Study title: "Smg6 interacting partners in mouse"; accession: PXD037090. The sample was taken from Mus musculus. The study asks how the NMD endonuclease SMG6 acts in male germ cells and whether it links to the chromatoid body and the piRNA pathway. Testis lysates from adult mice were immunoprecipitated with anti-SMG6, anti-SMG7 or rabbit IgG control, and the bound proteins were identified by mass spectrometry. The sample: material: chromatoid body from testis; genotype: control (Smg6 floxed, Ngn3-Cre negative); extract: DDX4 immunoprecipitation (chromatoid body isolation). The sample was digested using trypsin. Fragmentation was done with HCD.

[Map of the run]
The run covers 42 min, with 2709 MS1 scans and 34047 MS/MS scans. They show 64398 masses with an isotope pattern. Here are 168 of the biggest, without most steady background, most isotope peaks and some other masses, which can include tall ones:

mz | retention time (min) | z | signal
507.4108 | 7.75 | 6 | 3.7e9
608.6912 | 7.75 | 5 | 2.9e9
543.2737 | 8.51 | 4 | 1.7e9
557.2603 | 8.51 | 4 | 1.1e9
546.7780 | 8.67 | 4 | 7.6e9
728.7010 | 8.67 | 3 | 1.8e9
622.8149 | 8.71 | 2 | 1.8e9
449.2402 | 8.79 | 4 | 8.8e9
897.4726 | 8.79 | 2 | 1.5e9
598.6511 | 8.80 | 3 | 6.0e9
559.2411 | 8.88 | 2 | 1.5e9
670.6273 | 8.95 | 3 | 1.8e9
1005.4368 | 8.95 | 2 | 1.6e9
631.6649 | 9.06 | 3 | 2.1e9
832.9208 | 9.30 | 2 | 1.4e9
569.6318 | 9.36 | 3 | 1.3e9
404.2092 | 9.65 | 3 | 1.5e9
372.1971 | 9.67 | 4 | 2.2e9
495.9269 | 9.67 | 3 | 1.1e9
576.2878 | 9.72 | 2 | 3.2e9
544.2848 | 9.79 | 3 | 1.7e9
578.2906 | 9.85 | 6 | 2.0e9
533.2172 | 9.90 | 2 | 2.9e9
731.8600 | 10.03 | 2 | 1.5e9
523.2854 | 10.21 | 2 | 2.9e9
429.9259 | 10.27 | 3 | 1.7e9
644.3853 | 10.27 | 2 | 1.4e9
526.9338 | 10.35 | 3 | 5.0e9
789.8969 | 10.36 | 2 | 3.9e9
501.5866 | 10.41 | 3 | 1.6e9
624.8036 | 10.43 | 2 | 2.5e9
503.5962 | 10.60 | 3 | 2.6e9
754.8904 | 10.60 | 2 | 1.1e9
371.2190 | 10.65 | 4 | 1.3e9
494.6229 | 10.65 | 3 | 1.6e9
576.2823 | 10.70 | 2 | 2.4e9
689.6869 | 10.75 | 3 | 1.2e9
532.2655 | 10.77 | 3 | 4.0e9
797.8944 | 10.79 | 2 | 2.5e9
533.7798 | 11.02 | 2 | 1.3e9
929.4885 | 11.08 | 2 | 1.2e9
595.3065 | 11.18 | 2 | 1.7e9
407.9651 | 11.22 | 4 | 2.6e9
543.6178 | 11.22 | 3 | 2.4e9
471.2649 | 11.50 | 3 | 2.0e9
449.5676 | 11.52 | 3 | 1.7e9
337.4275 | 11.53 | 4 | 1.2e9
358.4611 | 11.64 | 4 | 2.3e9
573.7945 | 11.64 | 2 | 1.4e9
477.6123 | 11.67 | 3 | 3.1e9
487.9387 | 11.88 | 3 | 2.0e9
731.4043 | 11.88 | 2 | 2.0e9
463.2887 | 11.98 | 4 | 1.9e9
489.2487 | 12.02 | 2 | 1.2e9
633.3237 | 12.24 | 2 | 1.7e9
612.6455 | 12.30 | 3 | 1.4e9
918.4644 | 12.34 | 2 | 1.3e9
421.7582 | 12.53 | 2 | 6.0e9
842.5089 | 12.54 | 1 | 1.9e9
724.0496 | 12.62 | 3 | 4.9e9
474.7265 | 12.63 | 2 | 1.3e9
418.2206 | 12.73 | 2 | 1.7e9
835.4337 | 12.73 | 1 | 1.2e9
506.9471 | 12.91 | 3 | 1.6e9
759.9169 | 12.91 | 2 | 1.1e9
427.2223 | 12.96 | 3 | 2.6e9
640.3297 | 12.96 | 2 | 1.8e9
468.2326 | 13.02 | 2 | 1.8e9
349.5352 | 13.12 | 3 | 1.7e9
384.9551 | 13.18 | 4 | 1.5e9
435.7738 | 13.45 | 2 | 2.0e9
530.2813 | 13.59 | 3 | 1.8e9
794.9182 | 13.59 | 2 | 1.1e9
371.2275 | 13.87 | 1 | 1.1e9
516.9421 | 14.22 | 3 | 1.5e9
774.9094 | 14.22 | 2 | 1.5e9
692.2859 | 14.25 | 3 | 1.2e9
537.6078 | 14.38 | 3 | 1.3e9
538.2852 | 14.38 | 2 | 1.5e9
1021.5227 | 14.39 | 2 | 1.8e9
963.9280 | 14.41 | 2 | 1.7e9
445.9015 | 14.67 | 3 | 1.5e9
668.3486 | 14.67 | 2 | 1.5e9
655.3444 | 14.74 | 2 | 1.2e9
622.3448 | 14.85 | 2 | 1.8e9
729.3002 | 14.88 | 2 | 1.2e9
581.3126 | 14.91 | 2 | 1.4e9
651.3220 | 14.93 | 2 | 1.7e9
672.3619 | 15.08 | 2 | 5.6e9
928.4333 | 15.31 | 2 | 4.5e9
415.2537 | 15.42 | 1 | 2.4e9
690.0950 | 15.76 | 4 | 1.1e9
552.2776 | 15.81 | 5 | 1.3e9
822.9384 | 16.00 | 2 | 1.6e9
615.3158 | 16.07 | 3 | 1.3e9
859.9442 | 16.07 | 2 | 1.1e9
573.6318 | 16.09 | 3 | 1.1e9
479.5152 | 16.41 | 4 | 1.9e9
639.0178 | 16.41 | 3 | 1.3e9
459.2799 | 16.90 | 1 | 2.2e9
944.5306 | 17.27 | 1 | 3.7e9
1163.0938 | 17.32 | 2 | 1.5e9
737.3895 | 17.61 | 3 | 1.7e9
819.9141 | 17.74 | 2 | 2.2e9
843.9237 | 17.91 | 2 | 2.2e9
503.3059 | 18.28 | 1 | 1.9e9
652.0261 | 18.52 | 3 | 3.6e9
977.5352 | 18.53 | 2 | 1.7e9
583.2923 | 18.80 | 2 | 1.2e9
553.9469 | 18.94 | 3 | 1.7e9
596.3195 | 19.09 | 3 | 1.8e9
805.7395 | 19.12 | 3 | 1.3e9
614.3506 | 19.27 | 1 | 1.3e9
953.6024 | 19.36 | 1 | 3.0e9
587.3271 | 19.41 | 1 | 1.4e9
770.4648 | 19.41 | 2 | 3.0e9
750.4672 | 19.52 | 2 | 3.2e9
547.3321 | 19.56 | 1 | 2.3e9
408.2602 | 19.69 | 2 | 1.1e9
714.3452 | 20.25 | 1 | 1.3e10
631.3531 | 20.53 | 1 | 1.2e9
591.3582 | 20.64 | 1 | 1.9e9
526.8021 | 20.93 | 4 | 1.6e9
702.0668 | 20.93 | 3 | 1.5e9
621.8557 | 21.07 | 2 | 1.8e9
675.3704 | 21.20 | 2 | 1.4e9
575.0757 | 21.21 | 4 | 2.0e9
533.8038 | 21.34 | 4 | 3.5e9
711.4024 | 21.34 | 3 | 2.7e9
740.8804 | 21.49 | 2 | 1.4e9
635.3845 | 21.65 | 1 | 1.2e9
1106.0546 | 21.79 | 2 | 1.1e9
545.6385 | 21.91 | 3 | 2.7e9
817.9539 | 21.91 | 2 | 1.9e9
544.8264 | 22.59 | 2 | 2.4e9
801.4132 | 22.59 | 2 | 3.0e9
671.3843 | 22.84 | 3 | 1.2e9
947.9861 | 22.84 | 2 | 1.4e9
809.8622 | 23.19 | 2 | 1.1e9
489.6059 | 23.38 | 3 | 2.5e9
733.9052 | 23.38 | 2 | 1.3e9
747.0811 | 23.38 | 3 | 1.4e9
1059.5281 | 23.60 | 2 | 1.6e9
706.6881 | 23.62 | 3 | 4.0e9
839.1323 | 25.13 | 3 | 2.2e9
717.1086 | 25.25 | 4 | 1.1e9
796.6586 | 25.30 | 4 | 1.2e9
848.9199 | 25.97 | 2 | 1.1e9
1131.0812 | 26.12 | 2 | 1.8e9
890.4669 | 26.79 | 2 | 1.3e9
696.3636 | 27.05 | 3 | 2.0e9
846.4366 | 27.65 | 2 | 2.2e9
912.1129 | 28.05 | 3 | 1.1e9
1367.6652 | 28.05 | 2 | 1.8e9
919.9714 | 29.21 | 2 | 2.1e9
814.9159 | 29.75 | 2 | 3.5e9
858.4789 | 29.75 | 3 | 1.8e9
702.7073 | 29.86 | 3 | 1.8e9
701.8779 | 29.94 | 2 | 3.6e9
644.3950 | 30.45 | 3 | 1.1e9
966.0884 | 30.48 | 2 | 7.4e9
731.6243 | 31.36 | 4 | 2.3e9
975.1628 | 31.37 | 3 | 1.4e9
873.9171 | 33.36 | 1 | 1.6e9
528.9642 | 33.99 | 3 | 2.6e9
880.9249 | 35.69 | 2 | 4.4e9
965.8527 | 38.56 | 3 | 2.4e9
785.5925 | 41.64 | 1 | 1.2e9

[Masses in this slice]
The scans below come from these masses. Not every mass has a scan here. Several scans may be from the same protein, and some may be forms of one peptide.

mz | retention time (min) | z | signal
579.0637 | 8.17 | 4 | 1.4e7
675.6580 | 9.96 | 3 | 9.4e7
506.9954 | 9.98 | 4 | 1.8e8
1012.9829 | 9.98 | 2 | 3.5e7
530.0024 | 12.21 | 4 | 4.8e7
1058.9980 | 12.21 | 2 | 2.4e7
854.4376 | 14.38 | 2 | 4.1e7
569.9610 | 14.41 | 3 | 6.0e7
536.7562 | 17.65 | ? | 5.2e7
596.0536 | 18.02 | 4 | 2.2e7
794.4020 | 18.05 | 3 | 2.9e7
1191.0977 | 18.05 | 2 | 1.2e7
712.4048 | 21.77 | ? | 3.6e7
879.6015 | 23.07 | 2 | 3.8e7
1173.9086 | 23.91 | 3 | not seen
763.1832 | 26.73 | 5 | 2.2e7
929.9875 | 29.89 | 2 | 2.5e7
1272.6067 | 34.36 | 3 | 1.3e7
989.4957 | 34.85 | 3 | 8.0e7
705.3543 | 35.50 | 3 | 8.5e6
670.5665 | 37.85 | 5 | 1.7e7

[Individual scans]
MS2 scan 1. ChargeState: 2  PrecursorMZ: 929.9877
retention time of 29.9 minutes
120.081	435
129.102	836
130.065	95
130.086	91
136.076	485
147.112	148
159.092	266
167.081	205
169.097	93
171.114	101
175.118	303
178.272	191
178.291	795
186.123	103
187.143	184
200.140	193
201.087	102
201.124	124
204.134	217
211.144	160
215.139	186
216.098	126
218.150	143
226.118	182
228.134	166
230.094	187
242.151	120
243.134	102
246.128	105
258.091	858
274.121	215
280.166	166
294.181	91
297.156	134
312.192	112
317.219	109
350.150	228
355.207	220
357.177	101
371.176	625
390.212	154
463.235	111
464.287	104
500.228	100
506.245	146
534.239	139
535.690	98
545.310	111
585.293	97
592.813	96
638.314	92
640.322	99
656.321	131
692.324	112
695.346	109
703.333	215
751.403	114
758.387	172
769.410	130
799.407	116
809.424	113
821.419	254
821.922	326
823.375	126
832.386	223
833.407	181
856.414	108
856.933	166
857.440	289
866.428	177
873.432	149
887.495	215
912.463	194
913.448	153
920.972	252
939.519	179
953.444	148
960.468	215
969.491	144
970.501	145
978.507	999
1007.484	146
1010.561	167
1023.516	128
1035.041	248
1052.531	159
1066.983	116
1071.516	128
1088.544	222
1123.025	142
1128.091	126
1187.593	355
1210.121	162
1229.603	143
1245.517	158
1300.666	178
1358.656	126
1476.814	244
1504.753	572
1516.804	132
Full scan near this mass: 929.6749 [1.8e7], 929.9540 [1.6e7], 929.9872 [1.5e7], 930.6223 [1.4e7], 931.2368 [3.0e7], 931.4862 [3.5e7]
Rank 1: none found

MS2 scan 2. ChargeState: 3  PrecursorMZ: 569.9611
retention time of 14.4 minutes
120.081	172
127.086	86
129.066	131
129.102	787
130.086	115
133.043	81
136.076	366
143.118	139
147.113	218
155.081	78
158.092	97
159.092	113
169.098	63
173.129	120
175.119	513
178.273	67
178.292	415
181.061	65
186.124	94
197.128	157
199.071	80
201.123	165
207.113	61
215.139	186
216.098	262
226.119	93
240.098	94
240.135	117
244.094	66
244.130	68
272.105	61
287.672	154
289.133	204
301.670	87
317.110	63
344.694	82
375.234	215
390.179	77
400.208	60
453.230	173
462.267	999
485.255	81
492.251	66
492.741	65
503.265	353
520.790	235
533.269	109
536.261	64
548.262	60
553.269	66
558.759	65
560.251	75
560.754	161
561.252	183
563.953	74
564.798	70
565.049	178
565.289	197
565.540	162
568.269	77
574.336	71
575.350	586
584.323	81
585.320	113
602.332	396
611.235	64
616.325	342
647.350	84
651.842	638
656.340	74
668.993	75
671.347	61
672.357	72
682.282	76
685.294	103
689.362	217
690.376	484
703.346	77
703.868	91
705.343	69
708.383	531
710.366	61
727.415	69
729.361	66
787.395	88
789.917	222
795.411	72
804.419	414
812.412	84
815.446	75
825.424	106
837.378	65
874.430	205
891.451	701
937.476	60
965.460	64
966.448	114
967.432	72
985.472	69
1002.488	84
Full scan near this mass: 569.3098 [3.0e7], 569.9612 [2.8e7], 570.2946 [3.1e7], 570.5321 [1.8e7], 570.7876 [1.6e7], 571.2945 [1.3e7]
Rank 1: C(+57.02)KTLVSQSNDLSSLR (confidence 0.99)
Source protein: Sperm acrosome-associated protein 9 (Spaca9, Q7TPM5)
Peak labels: 133.043 [a1+] | 158.092 [y1-NH3+] | 175.119 [y1+] | 272.105 [b2-NH3+] | 289.133 [b2+] | 301.670 [b5++] | 317.110 [internal SND] | 375.234 [y3+] | 390.179 [b3+] | 400.208 [b7-H2O++] | 462.267 [y4+] | 485.255 [b4-H2O+] | 503.265 [b4+] | 563.953 [p-H2O+++] | 574.336 [a5+] | 575.350 [y5+] | 584.323 [b5-H2O+] | 602.332 [b5+] | 671.347 [b6-H2O+] | 689.362 [b6+] | 690.376 [y6+] | 787.395 [y7-NH3+] | 804.419 [y7+] | 874.430 [y8-NH3+] | 891.451 [y8+] | 1002.488 [y9-NH3+]

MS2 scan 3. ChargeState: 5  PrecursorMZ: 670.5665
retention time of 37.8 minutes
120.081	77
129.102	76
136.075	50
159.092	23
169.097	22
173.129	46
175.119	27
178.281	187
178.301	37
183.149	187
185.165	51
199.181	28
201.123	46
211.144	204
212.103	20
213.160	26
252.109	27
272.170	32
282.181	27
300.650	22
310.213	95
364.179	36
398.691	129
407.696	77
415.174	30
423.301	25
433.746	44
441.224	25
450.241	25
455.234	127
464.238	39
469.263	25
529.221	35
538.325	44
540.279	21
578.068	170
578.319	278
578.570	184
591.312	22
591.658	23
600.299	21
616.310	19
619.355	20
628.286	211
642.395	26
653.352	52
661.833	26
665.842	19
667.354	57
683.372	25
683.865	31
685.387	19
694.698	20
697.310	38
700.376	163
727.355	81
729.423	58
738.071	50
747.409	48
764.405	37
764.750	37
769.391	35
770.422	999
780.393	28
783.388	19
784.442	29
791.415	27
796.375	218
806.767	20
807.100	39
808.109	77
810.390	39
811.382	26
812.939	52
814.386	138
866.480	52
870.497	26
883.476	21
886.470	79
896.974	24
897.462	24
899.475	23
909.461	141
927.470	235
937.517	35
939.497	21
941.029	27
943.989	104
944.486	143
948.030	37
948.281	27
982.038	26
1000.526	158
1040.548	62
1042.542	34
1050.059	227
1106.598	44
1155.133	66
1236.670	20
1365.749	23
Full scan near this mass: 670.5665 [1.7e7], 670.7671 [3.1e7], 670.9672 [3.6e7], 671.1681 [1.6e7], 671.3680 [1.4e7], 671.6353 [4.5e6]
Rank 1: NHYGGVVSLIPIVLDFMKEWIAHSEKLPR (confidence 0.99)
Source protein: Sperm acrosome-associated protein 9 (Spaca9, Q7TPM5)
Peak labels: 120.081 [imm. F] | 136.075 [imm. Y] | 159.092 [imm. W] | 173.129 [internal SL-CO] | 175.119 [y1+] | 183.149 [internal IP-CO] | 185.165 [internal IV-CO] | 201.123 [internal SL] | 211.144 [internal IP] | 213.160 [internal IV] | 252.109 [b2+] | 272.170 [y2+] | 310.213 [internal PIV] | 364.179 [b7++] | 398.691 [b8-H2O++] | 407.696 [b8++] | 415.174 [b3+] | 433.746 [y7++] | 455.234 [b9-H2O++] | 464.238 [b9++] | 469.263 [y8++] | 529.221 [b5+] | 538.325 [internal PIVLD] | 591.312 [y14+++] | 628.286 [b6+] | 642.395 [y5+] | 667.354 [y16+++] | 683.372 [y11++] | 700.376 [y17+++] | 727.355 [b7+] | 729.423 [y6+] | 738.071 [y18+++] | 747.409 [y12++] | 770.422 [y19+++] | 796.375 [b8-H2O+] | 808.109 [y20+++] | 812.939 [y13++] | 814.386 [b8+] | 866.480 [y7+] | 886.470 [y14++] | 899.475 [a9+] | 909.461 [b9-H2O+] | 927.470 [b9+] | 937.517 [y8+] | 943.989 [y15++] | 944.486 [y15++ M+1] | 1000.526 [y16++] | 1040.548 [b10+] | 1050.059 [y17++] | 1106.598 [y18++] | 1155.133 [y19++] | 1236.670 [y10+] | 1365.749 [y11+]

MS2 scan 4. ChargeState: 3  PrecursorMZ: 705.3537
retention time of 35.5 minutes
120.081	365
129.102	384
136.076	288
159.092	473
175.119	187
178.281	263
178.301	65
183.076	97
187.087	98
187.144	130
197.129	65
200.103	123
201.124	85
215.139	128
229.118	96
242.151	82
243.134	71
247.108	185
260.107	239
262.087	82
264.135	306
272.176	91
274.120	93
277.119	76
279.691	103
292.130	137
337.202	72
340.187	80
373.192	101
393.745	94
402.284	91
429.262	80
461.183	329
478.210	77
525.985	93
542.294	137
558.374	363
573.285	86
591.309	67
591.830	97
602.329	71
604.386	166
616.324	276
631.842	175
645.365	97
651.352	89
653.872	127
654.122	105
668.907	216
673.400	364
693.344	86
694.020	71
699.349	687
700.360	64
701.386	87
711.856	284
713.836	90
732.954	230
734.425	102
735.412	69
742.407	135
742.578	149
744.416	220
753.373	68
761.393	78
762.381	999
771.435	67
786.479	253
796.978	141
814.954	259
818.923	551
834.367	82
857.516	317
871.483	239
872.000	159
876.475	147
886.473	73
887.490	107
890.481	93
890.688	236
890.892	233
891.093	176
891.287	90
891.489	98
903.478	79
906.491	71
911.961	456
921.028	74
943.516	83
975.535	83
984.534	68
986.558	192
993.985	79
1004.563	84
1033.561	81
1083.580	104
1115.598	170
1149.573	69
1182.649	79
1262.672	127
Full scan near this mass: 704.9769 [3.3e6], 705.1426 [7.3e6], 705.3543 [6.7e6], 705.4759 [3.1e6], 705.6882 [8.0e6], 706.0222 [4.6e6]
Rank 1: QYWLTC(+57.02)FEEALDGVVKR (confidence 0.99)
Source protein: 4'-phosphopantetheine phosphatase (Pank4, Q80YV4)
Peak labels: 120.081 [imm. F] | 136.076 [imm. Y] | 159.092 [imm. W] | 175.119 [y1+] | 187.144 [internal LT-CO] | 197.129 [internal LT-H2O] | 201.124 [internal LD-CO] | 215.139 [internal LT] | 229.118 [internal LD] | 262.087 [internal TC(+57.02)] | 264.135 [a2+] | 274.120 [b2-H2O+] | 277.119 [internal FE] | 279.691 [y5++] | 292.130 [b2+] | 337.202 [y6++] | 393.745 [y7++] | 402.284 [y3+] | 429.262 [y8++] | 461.183 [b3-NH3+] | 478.210 [b3+] | 558.374 [y5+] | 573.285 [b4-H2O+] | 631.842 [y11++] | 673.400 [y6+] | 699.349 [p-H2O+++] | 711.856 [y12++] | 753.373 [y13-H2O++] | 762.381 [y13++] | 786.479 [y7+] | 818.923 [y14++] | 834.367 [b6-H2O+] | 857.516 [y8+] | 911.961 [y15++] | 986.558 [y9+] | 1115.598 [y10+] | 1262.672 [y11+]

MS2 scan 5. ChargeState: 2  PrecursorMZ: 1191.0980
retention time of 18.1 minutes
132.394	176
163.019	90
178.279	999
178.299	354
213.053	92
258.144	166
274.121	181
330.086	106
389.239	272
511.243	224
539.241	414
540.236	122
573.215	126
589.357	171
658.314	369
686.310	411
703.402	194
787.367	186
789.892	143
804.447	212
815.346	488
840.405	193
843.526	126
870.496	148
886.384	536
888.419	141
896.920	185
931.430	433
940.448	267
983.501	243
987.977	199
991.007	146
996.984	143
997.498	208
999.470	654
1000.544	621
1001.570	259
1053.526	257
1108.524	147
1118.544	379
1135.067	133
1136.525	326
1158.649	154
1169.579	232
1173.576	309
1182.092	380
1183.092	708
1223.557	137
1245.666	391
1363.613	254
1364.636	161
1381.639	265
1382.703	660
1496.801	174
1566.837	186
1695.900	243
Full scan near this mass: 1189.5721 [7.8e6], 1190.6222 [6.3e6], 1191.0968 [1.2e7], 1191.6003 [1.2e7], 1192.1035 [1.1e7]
Rank 1: LC(+57.02)QHFEALHSGTPVTNSLLEK (confidence 0.99)
Source protein: Sperm acrosome-associated protein 9 (Spaca9, Q7TPM5)
Peak labels: 258.144 [y2-H2O+] | 274.121 [b2+] | 389.239 [y3+] | 511.243 [a4+] | 539.241 [b4+] | 589.357 [y5+] | 658.314 [a5+] | 686.310 [b5+] | 703.402 [y6+] | 804.447 [y7+] | 815.346 [b6+] | 886.384 [b7+] | 888.419 [b16-NH3++] | 896.920 [b16++] | 931.430 [b17-H2O++] | 940.448 [b17++] | 987.977 [b18-H2O++] | 996.984 [b18++] | 999.470 [b8+] | 1053.526 [b19++] | 1136.525 [b9+] | 1158.649 [y11+] | 1182.092 [p-H2O++] | 1223.557 [b10+] | 1245.666 [y12+] | 1363.613 [b12-H2O+] | 1381.639 [b12+] | 1382.703 [y13+] | 1566.837 [y15+] | 1695.900 [y16+]

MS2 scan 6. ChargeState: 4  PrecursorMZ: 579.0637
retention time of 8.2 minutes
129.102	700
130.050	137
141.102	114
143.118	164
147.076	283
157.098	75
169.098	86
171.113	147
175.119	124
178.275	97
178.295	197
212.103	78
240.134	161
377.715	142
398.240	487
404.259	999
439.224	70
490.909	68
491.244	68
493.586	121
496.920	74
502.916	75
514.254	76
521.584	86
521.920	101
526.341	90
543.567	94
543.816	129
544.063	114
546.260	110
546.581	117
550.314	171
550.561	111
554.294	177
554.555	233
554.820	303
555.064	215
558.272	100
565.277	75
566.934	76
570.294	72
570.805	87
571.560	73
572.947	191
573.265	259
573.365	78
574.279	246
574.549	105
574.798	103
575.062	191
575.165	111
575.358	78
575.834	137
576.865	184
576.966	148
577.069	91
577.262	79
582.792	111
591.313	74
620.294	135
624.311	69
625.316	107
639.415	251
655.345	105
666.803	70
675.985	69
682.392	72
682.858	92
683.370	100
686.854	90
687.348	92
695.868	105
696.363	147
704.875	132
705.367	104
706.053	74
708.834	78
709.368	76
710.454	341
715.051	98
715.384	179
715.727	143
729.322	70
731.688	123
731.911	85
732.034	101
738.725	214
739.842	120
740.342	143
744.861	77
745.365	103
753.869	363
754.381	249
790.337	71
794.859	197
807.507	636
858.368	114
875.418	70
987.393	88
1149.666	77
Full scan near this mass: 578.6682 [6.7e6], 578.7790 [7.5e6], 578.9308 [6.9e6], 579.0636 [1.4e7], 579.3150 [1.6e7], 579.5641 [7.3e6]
Rank 1: VAEKRTS(+79.97)PSKPSSAPALKPGPK (confidence 0.80)
Source protein: Microtubule-associated protein 4 (Map4, P27546), if the peptide is right
Peak labels: 129.102 [y1-H2O+] | 143.118 [a2+] | 171.113 [b2+] | 240.134 [internal APA] | 377.715 [b7-H3PO4++] | 398.240 [y4+] | 404.259 [y8++] | 502.916 [b14+++] | 526.341 [y5+] | 554.294 [y21++++] | 574.279 [b10-NH3++] | 582.792 [b10++] | 639.415 [y6+] | 704.875 [b14-H3PO4++] | 710.454 [y7+] | 715.051 [y20+++] | 715.384 [y20+++ M+1] | 738.725 [y21+++] | 744.861 [b14-H2O++] | 745.365 [b14-H2O++ M+1] | 753.869 [b14++] | 807.507 [y8+] | 1149.666 [y12+]

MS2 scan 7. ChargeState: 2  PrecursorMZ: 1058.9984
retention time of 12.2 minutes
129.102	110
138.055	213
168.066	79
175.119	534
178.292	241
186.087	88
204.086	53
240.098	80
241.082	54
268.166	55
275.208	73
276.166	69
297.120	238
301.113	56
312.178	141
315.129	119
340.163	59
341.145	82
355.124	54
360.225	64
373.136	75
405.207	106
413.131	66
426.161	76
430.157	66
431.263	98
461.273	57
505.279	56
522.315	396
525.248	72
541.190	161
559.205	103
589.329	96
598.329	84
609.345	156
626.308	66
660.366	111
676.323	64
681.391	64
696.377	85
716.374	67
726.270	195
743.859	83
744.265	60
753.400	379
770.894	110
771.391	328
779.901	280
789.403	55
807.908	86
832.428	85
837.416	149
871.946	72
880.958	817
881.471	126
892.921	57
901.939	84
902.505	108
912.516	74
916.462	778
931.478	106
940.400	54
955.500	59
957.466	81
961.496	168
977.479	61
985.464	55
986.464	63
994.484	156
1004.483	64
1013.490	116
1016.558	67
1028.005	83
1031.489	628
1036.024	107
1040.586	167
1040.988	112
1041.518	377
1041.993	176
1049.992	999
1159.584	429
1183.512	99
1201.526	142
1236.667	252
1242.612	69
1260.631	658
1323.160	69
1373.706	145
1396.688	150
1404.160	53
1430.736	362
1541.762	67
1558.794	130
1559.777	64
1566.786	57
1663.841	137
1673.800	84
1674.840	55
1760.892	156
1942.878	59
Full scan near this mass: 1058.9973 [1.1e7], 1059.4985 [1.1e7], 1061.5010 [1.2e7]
Rank 1: EGQEDQGLTKDYGSSPLHR (confidence 0.99)
Source protein: Polypyrimidine tract-binding protein 1 (Ptbp1, P17225)
Peak labels: 175.119 [y1+] | 186.087 [internal GQ] | 297.120 [b3-H2O+] | 301.113 [internal DQG] | 312.178 [y2+] | 315.129 [b3+] | 355.124 [internal QED-H2O] | 373.136 [internal QED] | 426.161 [b4-H2O+] | 430.157 [internal GQED] | 522.315 [y4+] | 541.190 [b5-H2O+] | 609.345 [y5+] | 696.377 [y6+] | 726.270 [b7-H2O+] | 753.400 [y7+] | 770.894 [y14-H2O++] | 771.391 [y14-NH3++] | 779.901 [y14++] | 837.416 [y15++] | 901.939 [y16++] | 916.462 [y8+] | 940.400 [b9-H2O+] | 985.464 [y18-H2O++] | 994.484 [y18++] | 1031.489 [y9+] | 1049.992 [p-H2O++] | 1159.584 [y10+] | 1183.512 [b11-H2O+] | 1201.526 [b11+] | 1242.612 [y11-H2O+] | 1260.631 [y11+] | 1373.706 [y12+] | 1430.736 [y13+] | 1541.762 [y14-NH3+] | 1558.794 [y14+] | 1942.878 [b18+]

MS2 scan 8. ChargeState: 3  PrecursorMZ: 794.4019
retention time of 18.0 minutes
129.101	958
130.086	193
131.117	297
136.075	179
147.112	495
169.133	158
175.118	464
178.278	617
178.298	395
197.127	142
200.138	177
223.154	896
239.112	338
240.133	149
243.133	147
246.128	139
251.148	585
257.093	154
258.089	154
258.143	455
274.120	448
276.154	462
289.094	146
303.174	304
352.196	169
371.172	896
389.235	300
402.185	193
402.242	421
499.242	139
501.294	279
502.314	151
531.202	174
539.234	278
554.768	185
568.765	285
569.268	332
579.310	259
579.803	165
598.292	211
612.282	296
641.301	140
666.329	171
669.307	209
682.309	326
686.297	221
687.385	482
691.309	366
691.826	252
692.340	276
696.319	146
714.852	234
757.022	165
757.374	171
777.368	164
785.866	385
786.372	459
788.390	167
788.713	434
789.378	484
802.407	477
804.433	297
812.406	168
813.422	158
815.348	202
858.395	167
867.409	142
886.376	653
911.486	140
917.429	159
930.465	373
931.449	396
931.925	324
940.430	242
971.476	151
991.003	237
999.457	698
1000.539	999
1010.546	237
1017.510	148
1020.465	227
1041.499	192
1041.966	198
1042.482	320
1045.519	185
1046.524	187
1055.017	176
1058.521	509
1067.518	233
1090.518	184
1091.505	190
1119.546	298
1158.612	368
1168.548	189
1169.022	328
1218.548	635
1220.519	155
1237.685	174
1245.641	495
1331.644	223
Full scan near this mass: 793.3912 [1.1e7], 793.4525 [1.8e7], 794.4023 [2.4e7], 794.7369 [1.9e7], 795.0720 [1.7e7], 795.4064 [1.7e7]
The same neutral mass as scan 5, at another charge and at about the same time. Shared peaks include scan 5's b5+, b6+, b7+, b8+, b17++, y3+, y7+ and y12+.
Rank 1: LC(+57.02)QHFEALHSGTPVTNSLLEK (confidence 0.99)
Source protein: Sperm acrosome-associated protein 9 (Spaca9, Q7TPM5)
Peak labels: 129.101 [y1-H2O+] | 130.086 [y1-NH3+] | 147.112 [y1+] | 246.128 [a2+] | 258.143 [y2-H2O+] | 274.120 [b2+] | 276.154 [y2+] | 352.196 [y6++] | 389.235 [y3+] | 402.185 [b3+] | 502.314 [y4+] | 539.234 [b4+] | 568.765 [b9++] | 569.268 [b9++ M+1] | 612.282 [b10++] | 682.309 [b12-H2O++] | 686.297 [b5+] | 691.309 [b12++] | 788.390 [p-H2O+++] | 788.713 [p-NH3+++] | 789.378 [b14++] | 804.433 [y7+] | 815.348 [b6+] | 886.376 [b7+] | 931.449 [b17-H2O++] | 931.925 [b17-NH3++] | 940.430 [b17++] | 999.457 [b8+] | 1000.539 [y9+] | 1045.519 [y19-H2O++] | 1158.612 [y11+] | 1245.641 [y12+]
Likely also present: C(+57.02)PLC(+57.02)QQDWVVQR/2 at m/z 794.87, with 175.118 [y1+] | 258.089 [b2+] | 303.174 [y2+] | 371.172 [b3+] | 402.242 [y3+] | 531.202 [b4+] | 687.385 [y5+] | 930.465 [y7+] | 1058.521 [y8+] | 1331.644 [y10+]

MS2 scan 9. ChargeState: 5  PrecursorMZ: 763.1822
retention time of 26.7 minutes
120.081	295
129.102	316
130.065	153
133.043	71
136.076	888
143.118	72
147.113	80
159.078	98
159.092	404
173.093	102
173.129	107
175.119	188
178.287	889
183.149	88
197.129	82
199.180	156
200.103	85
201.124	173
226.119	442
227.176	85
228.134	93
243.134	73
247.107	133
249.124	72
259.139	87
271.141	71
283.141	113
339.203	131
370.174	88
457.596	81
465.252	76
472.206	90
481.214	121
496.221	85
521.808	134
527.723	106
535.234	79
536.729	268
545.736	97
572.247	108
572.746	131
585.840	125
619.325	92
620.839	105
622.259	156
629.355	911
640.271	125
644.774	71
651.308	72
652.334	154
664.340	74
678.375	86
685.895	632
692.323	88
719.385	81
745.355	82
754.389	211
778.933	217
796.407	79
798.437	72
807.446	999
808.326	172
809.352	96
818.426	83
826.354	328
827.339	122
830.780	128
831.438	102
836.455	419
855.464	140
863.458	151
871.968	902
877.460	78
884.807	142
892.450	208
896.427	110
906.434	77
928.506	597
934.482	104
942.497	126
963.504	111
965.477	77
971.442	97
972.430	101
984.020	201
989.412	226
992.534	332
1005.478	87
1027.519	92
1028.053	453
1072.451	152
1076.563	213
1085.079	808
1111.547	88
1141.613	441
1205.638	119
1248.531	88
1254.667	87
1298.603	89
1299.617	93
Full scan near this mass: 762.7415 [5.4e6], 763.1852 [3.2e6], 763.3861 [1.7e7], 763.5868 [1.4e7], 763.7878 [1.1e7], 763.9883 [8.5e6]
Rank 1: EASHAGSWYTASGPQLNAQLEGWLSQVQSTKRPAR (confidence 0.99)
Source protein: Protein MEMO1 (Memo1, Q91VH6)
Peak labels: 136.076 [imm. Y] | 159.078 [internal AS] | 159.092 [imm. W] | 173.093 [a2+] | 173.129 [internal LS-CO] | 175.119 [y1+] | 200.103 [internal AQ] | 201.124 [internal LS] | 226.119 [internal PQ] | 228.134 [internal LN] | 243.134 [internal LE] | 283.141 [internal GPQ] | 339.203 [internal PQL] | 370.174 [internal SGPQ] | 457.596 [y12+++] | 496.221 [b5+] | 521.808 [y9++] | 535.234 [b6-H2O+] | 536.729 [b10-H2O++] | 545.736 [b10++] | 572.247 [b11-H2O++] | 572.746 [b11-H2O++ M+1] | 585.840 [y10++] | 620.839 [y11-NH3++] | 622.259 [b7-H2O+] | 629.355 [y11++] | 640.271 [b7+] | 685.895 [y12++] | 778.933 [y13++] | 798.437 [y14-H2O++] | 807.446 [y14++] | 808.326 [b8-H2O+] | 826.354 [b8+] | 836.455 [y22+++] | 855.464 [y23+++] | 863.458 [y15-NH3++] | 871.968 [y15++] | 928.506 [y16++] | 984.020 [y17-NH3++] | 989.412 [b9+] | 992.534 [y17++] | 1028.053 [y18++] | 1072.451 [b10-H2O+] | 1076.563 [y19-NH3++] | 1085.079 [y19++] | 1141.613 [y20++] | 1205.638 [y21++] | 1248.531 [b12+]

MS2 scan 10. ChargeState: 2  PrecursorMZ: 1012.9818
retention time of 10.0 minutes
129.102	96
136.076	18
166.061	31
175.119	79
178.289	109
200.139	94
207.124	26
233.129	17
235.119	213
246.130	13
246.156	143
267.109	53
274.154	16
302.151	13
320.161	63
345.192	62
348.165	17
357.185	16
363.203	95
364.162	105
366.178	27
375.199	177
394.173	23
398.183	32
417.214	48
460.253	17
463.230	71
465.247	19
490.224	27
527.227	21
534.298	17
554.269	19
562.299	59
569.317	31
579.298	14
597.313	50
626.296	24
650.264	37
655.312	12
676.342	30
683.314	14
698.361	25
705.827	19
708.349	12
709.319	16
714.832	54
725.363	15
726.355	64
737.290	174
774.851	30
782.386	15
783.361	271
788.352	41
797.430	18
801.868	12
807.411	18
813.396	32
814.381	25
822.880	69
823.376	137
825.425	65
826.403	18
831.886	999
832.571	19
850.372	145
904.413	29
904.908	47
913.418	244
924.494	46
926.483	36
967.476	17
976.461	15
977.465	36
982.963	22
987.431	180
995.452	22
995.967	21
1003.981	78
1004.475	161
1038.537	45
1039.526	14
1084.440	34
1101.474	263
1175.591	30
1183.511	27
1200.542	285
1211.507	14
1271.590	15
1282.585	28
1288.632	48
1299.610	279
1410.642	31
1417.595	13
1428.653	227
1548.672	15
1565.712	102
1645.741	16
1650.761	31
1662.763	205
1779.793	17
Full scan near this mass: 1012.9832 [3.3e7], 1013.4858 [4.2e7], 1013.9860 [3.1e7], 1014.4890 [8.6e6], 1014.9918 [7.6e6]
Rank 1: AKYPHEVVNHLSC(+57.02)DEAR (confidence 0.99)
Source protein: Sperm acrosome-associated protein 9 (Spaca9, Q7TPM5)
Peak labels: 136.076 [imm. Y] | 175.119 [y1+] | 200.139 [b2+] | 207.124 [internal PH-CO] | 235.119 [internal PH] | 246.156 [y2+] | 267.109 [internal HE] | 345.192 [b3-H2O+] | 348.165 [internal HEV-H2O] | 357.185 [y3-H2O+] | 363.203 [b3+] | 364.162 [internal PHE] | 366.178 [internal HEV] | 375.199 [y3+] | 398.183 [internal YPH] | 460.253 [b4+] | 463.230 [internal PHEV] | 465.247 [internal HEVV] | 490.224 [y4+] | 527.227 [internal YPHE] | 562.299 [internal PHEVV] | 569.317 [a5+] | 579.298 [b5-H2O+] | 597.313 [b5+] | 676.342 [internal PHEVVN] | 698.361 [a6+] | 705.827 [y12-H2O++] | 708.349 [b6-H2O+] | 714.832 [y12++] | 726.355 [b6+] | 737.290 [y6+] | 774.851 [y13-NH3++] | 783.361 [y13++] | 797.430 [a7+] | 807.411 [b7-H2O+] | 822.880 [y14-H2O++] | 823.376 [y14-NH3++] | 825.425 [b7+] | 831.886 [y14++] | 850.372 [y7+] | 904.413 [y15-H2O++] | 904.908 [y15-NH3++] | 913.418 [y15++] | 924.494 [b8+] | 977.465 [y16++] | 987.431 [y8+] | 1003.981 [p-H2O++] | 1004.475 [p-NH3++] | 1038.537 [b9+] | 1084.440 [y9-NH3+] | 1101.474 [y9+] | 1175.591 [b10+] | 1183.511 [y10-NH3+] | 1200.542 [y10+] | 1282.585 [y11-NH3+] | 1299.610 [y11+] | 1410.642 [y12-H2O+] | 1428.653 [y12+] | 1565.712 [y13+] | 1645.741 [y14-NH3+] | 1650.761 [b14+] | 1662.763 [y14+]

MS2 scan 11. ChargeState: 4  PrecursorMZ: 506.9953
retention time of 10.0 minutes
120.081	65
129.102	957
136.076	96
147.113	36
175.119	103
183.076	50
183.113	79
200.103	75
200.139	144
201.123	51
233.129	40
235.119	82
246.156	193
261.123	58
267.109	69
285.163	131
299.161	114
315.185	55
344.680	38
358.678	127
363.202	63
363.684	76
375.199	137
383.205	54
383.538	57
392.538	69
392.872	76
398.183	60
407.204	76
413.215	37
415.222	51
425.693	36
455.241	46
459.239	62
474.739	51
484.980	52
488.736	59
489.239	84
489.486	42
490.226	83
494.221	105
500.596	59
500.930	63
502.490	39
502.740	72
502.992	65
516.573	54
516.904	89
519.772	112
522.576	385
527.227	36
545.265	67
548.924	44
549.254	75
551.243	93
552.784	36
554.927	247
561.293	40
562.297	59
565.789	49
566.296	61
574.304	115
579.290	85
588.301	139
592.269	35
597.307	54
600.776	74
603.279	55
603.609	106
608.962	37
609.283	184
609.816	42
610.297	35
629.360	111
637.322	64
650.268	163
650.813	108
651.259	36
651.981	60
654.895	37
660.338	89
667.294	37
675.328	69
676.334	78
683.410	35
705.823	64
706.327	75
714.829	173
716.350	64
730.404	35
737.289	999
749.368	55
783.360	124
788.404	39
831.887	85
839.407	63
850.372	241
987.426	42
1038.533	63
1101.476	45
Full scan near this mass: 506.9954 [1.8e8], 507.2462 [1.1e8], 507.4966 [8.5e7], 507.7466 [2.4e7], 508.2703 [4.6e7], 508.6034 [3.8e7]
The same neutral mass as scan 10, at another charge and at about the same time. Shared peaks include scan 10's y4+, y6+, y7+, y8+, y9+, y12++, y13++ and y14++.
Rank 1: AKYPHEVVNHLSC(+57.02)DEAR (confidence 0.99)
Source protein: Sperm acrosome-associated protein 9 (Spaca9, Q7TPM5)
Peak labels: 136.076 [imm. Y] | 175.119 [y1+] | 183.113 [b2-NH3+] | 200.139 [b2+] | 201.123 [internal LS] | 233.129 [internal YP-CO] | 235.119 [internal PH] | 246.156 [y2+] | 261.123 [internal YP] | 267.109 [internal HE] | 299.161 [b5++] | 363.202 [b3+] | 363.684 [b6++] | 375.199 [y3+] | 392.538 [b10+++] | 392.872 [b10+++ M+1] | 398.183 [internal YPH] | 413.215 [b7++] | 425.693 [y7++] | 459.239 [b12+++] | 489.239 [y16++++] | 489.486 [y16++++ M+1] | 490.226 [y4+] | 494.221 [y8++] | 502.490 [p-H2O++++] | 502.740 [p-NH3++++] | 502.992 [p-NH3++++ M+1] | 519.772 [b9++] | 522.576 [y13+++] | 527.227 [internal YPHE] | 551.243 [y9++] | 554.927 [y14+++] | 562.297 [internal PHEVV] | 579.290 [b10-H2O++] | 588.301 [b10++] | 600.776 [y10++] | 609.283 [y15+++] | 651.981 [y16+++] | 705.823 [y12-H2O++] | 706.327 [y12-H2O++ M+1] | 714.829 [y12++] | 737.289 [y6+] | 783.360 [y13++] | 831.887 [y14++] | 850.372 [y7+] | 987.426 [y8+] | 1038.533 [b9+] | 1101.476 [y9+]

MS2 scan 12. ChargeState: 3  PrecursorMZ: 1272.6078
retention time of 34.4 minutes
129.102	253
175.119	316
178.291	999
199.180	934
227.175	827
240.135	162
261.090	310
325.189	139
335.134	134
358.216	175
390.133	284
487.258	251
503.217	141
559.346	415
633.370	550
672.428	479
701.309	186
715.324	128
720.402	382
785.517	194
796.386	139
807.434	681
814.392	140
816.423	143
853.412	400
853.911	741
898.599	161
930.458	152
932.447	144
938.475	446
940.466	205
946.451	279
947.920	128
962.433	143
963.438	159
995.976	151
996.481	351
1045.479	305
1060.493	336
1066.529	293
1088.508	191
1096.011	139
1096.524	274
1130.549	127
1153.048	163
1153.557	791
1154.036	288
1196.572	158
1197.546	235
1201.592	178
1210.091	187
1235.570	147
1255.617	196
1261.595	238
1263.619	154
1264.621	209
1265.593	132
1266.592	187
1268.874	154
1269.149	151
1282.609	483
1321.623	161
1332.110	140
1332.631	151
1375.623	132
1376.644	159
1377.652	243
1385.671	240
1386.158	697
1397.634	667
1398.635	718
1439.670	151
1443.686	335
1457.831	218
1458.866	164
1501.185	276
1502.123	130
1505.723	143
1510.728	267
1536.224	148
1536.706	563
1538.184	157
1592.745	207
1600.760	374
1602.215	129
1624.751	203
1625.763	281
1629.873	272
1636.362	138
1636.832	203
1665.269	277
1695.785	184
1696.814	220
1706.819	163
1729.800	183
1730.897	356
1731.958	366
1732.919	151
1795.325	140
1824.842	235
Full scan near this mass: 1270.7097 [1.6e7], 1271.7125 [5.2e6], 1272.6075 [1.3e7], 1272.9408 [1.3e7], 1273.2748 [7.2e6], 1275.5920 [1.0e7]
Rank 1: no confident match
Seems to contain ions of: LIMEEKADDERIFDWVEANLDESQMSSPTFLR/3 at m/z 1272.27, with 175.119 [y1+] | 227.175 [b2+] | 358.216 [b3+] | 487.258 [b4+] | 633.370 [y5+] | 720.402 [y6+] | 807.434 [y7+] | 930.458 [b8+] | 938.475 [y8+] | 1066.529 [y9+] | 1282.609 [y11+] | 1397.634 [y12+] | 1510.728 [y13+] | 1824.842 [y16+]

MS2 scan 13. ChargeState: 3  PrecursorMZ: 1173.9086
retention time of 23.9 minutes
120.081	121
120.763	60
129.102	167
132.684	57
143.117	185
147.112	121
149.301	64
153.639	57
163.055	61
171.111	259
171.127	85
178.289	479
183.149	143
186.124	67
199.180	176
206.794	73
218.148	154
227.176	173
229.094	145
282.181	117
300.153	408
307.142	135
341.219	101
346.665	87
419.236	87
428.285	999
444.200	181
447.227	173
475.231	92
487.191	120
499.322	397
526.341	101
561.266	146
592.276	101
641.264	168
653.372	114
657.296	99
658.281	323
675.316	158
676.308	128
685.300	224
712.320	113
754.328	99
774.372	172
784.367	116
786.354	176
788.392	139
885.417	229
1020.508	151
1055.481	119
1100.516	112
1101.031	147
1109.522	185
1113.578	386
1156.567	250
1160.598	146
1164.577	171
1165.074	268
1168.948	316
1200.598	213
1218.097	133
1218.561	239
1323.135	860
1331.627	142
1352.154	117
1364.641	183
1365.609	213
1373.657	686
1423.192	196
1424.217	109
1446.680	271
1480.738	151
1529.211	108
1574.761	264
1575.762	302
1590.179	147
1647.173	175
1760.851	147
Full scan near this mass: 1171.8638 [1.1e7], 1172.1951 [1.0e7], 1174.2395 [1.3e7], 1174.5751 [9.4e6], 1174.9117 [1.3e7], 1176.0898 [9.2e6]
Rank 1: VAEFNNVTPLSEEEVTSVKDMSPSAETEAPLAK (confidence 0.99)
Source protein: Microtubule-associated protein 4 (Map4, P27546)
Peak labels: 120.081 [imm. F] | 129.102 [y1-H2O+] | 143.117 [a2+] | 147.112 [y1+] | 171.111 [b2+] | 218.148 [y2+] | 229.094 [internal NN] | 282.181 [internal APL] | 300.153 [b3+] | 428.285 [y4+] | 447.227 [b4+] | 499.322 [y5+] | 561.266 [b5+] | 657.296 [b6-H2O+] | 658.281 [b6-NH3+] | 675.316 [b6+] | 685.300 [internal PLSEEE] | 774.372 [b7+] | 1101.031 [y21-H2O++] | 1113.578 [y11+] | 1200.598 [y12+] | 1323.135 [y25++] | 1331.627 [y13+] | 1364.641 [y26-H2O++] | 1373.657 [y26++] | 1423.192 [y27++] | 1446.680 [y14+] | 1574.761 [y15+] | 1575.762 [y15+ M+1] | 1760.851 [y17+]

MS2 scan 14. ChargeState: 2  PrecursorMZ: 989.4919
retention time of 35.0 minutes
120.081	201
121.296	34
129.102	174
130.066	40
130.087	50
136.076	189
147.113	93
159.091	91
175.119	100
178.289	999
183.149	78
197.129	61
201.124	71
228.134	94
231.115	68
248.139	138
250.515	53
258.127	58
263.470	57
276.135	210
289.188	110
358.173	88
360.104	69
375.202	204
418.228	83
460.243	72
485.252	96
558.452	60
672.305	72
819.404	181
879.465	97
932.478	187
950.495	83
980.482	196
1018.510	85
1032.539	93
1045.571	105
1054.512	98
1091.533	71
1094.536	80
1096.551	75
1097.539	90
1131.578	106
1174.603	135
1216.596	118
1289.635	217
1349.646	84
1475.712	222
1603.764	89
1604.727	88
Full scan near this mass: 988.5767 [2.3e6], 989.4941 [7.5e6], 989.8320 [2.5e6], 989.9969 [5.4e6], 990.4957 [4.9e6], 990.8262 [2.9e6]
Rank 1: QFVQWDELLC(+57.02)QLEAAK (confidence 0.99)
Source protein: Dynactin subunit 3 (Dctn3, Q9Z0Y1)
Peak labels: 120.081 [imm. F] | 129.102 [y1-H2O+] | 130.087 [y1-NH3+] | 147.113 [y1+] | 159.091 [imm. W] | 201.124 [y2-NH3+] | 228.134 [internal VQ] | 248.139 [a2+] | 258.127 [b2-H2O+] | 276.135 [b2+] | 289.188 [y3+] | 358.173 [b3-NH3+] | 375.202 [b3+] | 418.228 [y4+] | 485.252 [b4-H2O+] | 672.305 [b5-NH3+] | 819.404 [y7+] | 932.478 [y8+] | 980.482 [p-H2O++] | 1045.571 [y9+] | 1174.603 [y10+] | 1289.635 [y11+] | 1475.712 [y12+] | 1603.764 [y13+]

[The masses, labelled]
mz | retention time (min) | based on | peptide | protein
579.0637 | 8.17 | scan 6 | VAEKRTS(+79.97)PSKPSSAPALKPGPK (uncertain) | Map4, if the peptide is right
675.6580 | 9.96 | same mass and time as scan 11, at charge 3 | AKYPHEVVNHLSC(+57.02)DEAR | Spaca9
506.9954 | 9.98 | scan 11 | AKYPHEVVNHLSC(+57.02)DEAR | Spaca9
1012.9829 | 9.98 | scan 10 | AKYPHEVVNHLSC(+57.02)DEAR | Spaca9
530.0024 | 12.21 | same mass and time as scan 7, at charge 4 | EGQEDQGLTKDYGSSPLHR | Ptbp1
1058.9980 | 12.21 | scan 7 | EGQEDQGLTKDYGSSPLHR | Ptbp1
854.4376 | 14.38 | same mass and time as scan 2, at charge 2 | C(+57.02)KTLVSQSNDLSSLR | Spaca9
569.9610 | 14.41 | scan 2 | C(+57.02)KTLVSQSNDLSSLR | Spaca9
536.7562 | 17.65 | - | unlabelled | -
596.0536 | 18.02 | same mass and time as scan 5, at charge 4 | LC(+57.02)QHFEALHSGTPVTNSLLEK | Spaca9
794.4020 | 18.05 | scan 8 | LC(+57.02)QHFEALHSGTPVTNSLLEK | Spaca9
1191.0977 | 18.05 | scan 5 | LC(+57.02)QHFEALHSGTPVTNSLLEK | Spaca9
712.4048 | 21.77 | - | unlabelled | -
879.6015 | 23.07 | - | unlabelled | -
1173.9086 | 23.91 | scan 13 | VAEFNNVTPLSEEEVTSVKDMSPSAETEAPLAK | Map4
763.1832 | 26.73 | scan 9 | EASHAGSWYTASGPQLNAQLEGWLSQVQSTKRPAR | Memo1
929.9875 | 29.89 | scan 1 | unlabelled | -
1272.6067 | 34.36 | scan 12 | unlabelled | -
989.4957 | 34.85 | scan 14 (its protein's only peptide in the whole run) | QFVQWDELLC(+57.02)QLEAAK | Dctn3 (rests on one peptide)
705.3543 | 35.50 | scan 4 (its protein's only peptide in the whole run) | QYWLTC(+57.02)FEEALDGVVKR | Pank4 (rests on one peptide)
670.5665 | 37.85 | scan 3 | NHYGGVVSLIPIVLDFMKEWIAHSEKLPR | Spaca9

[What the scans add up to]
- Scans 2, 3, 5, 8, 10 and 11: 4 peptides of Sperm acrosome-associated protein 9 (Spaca9, Q7TPM5). These scans cover residues 79-160 of its 168 residues.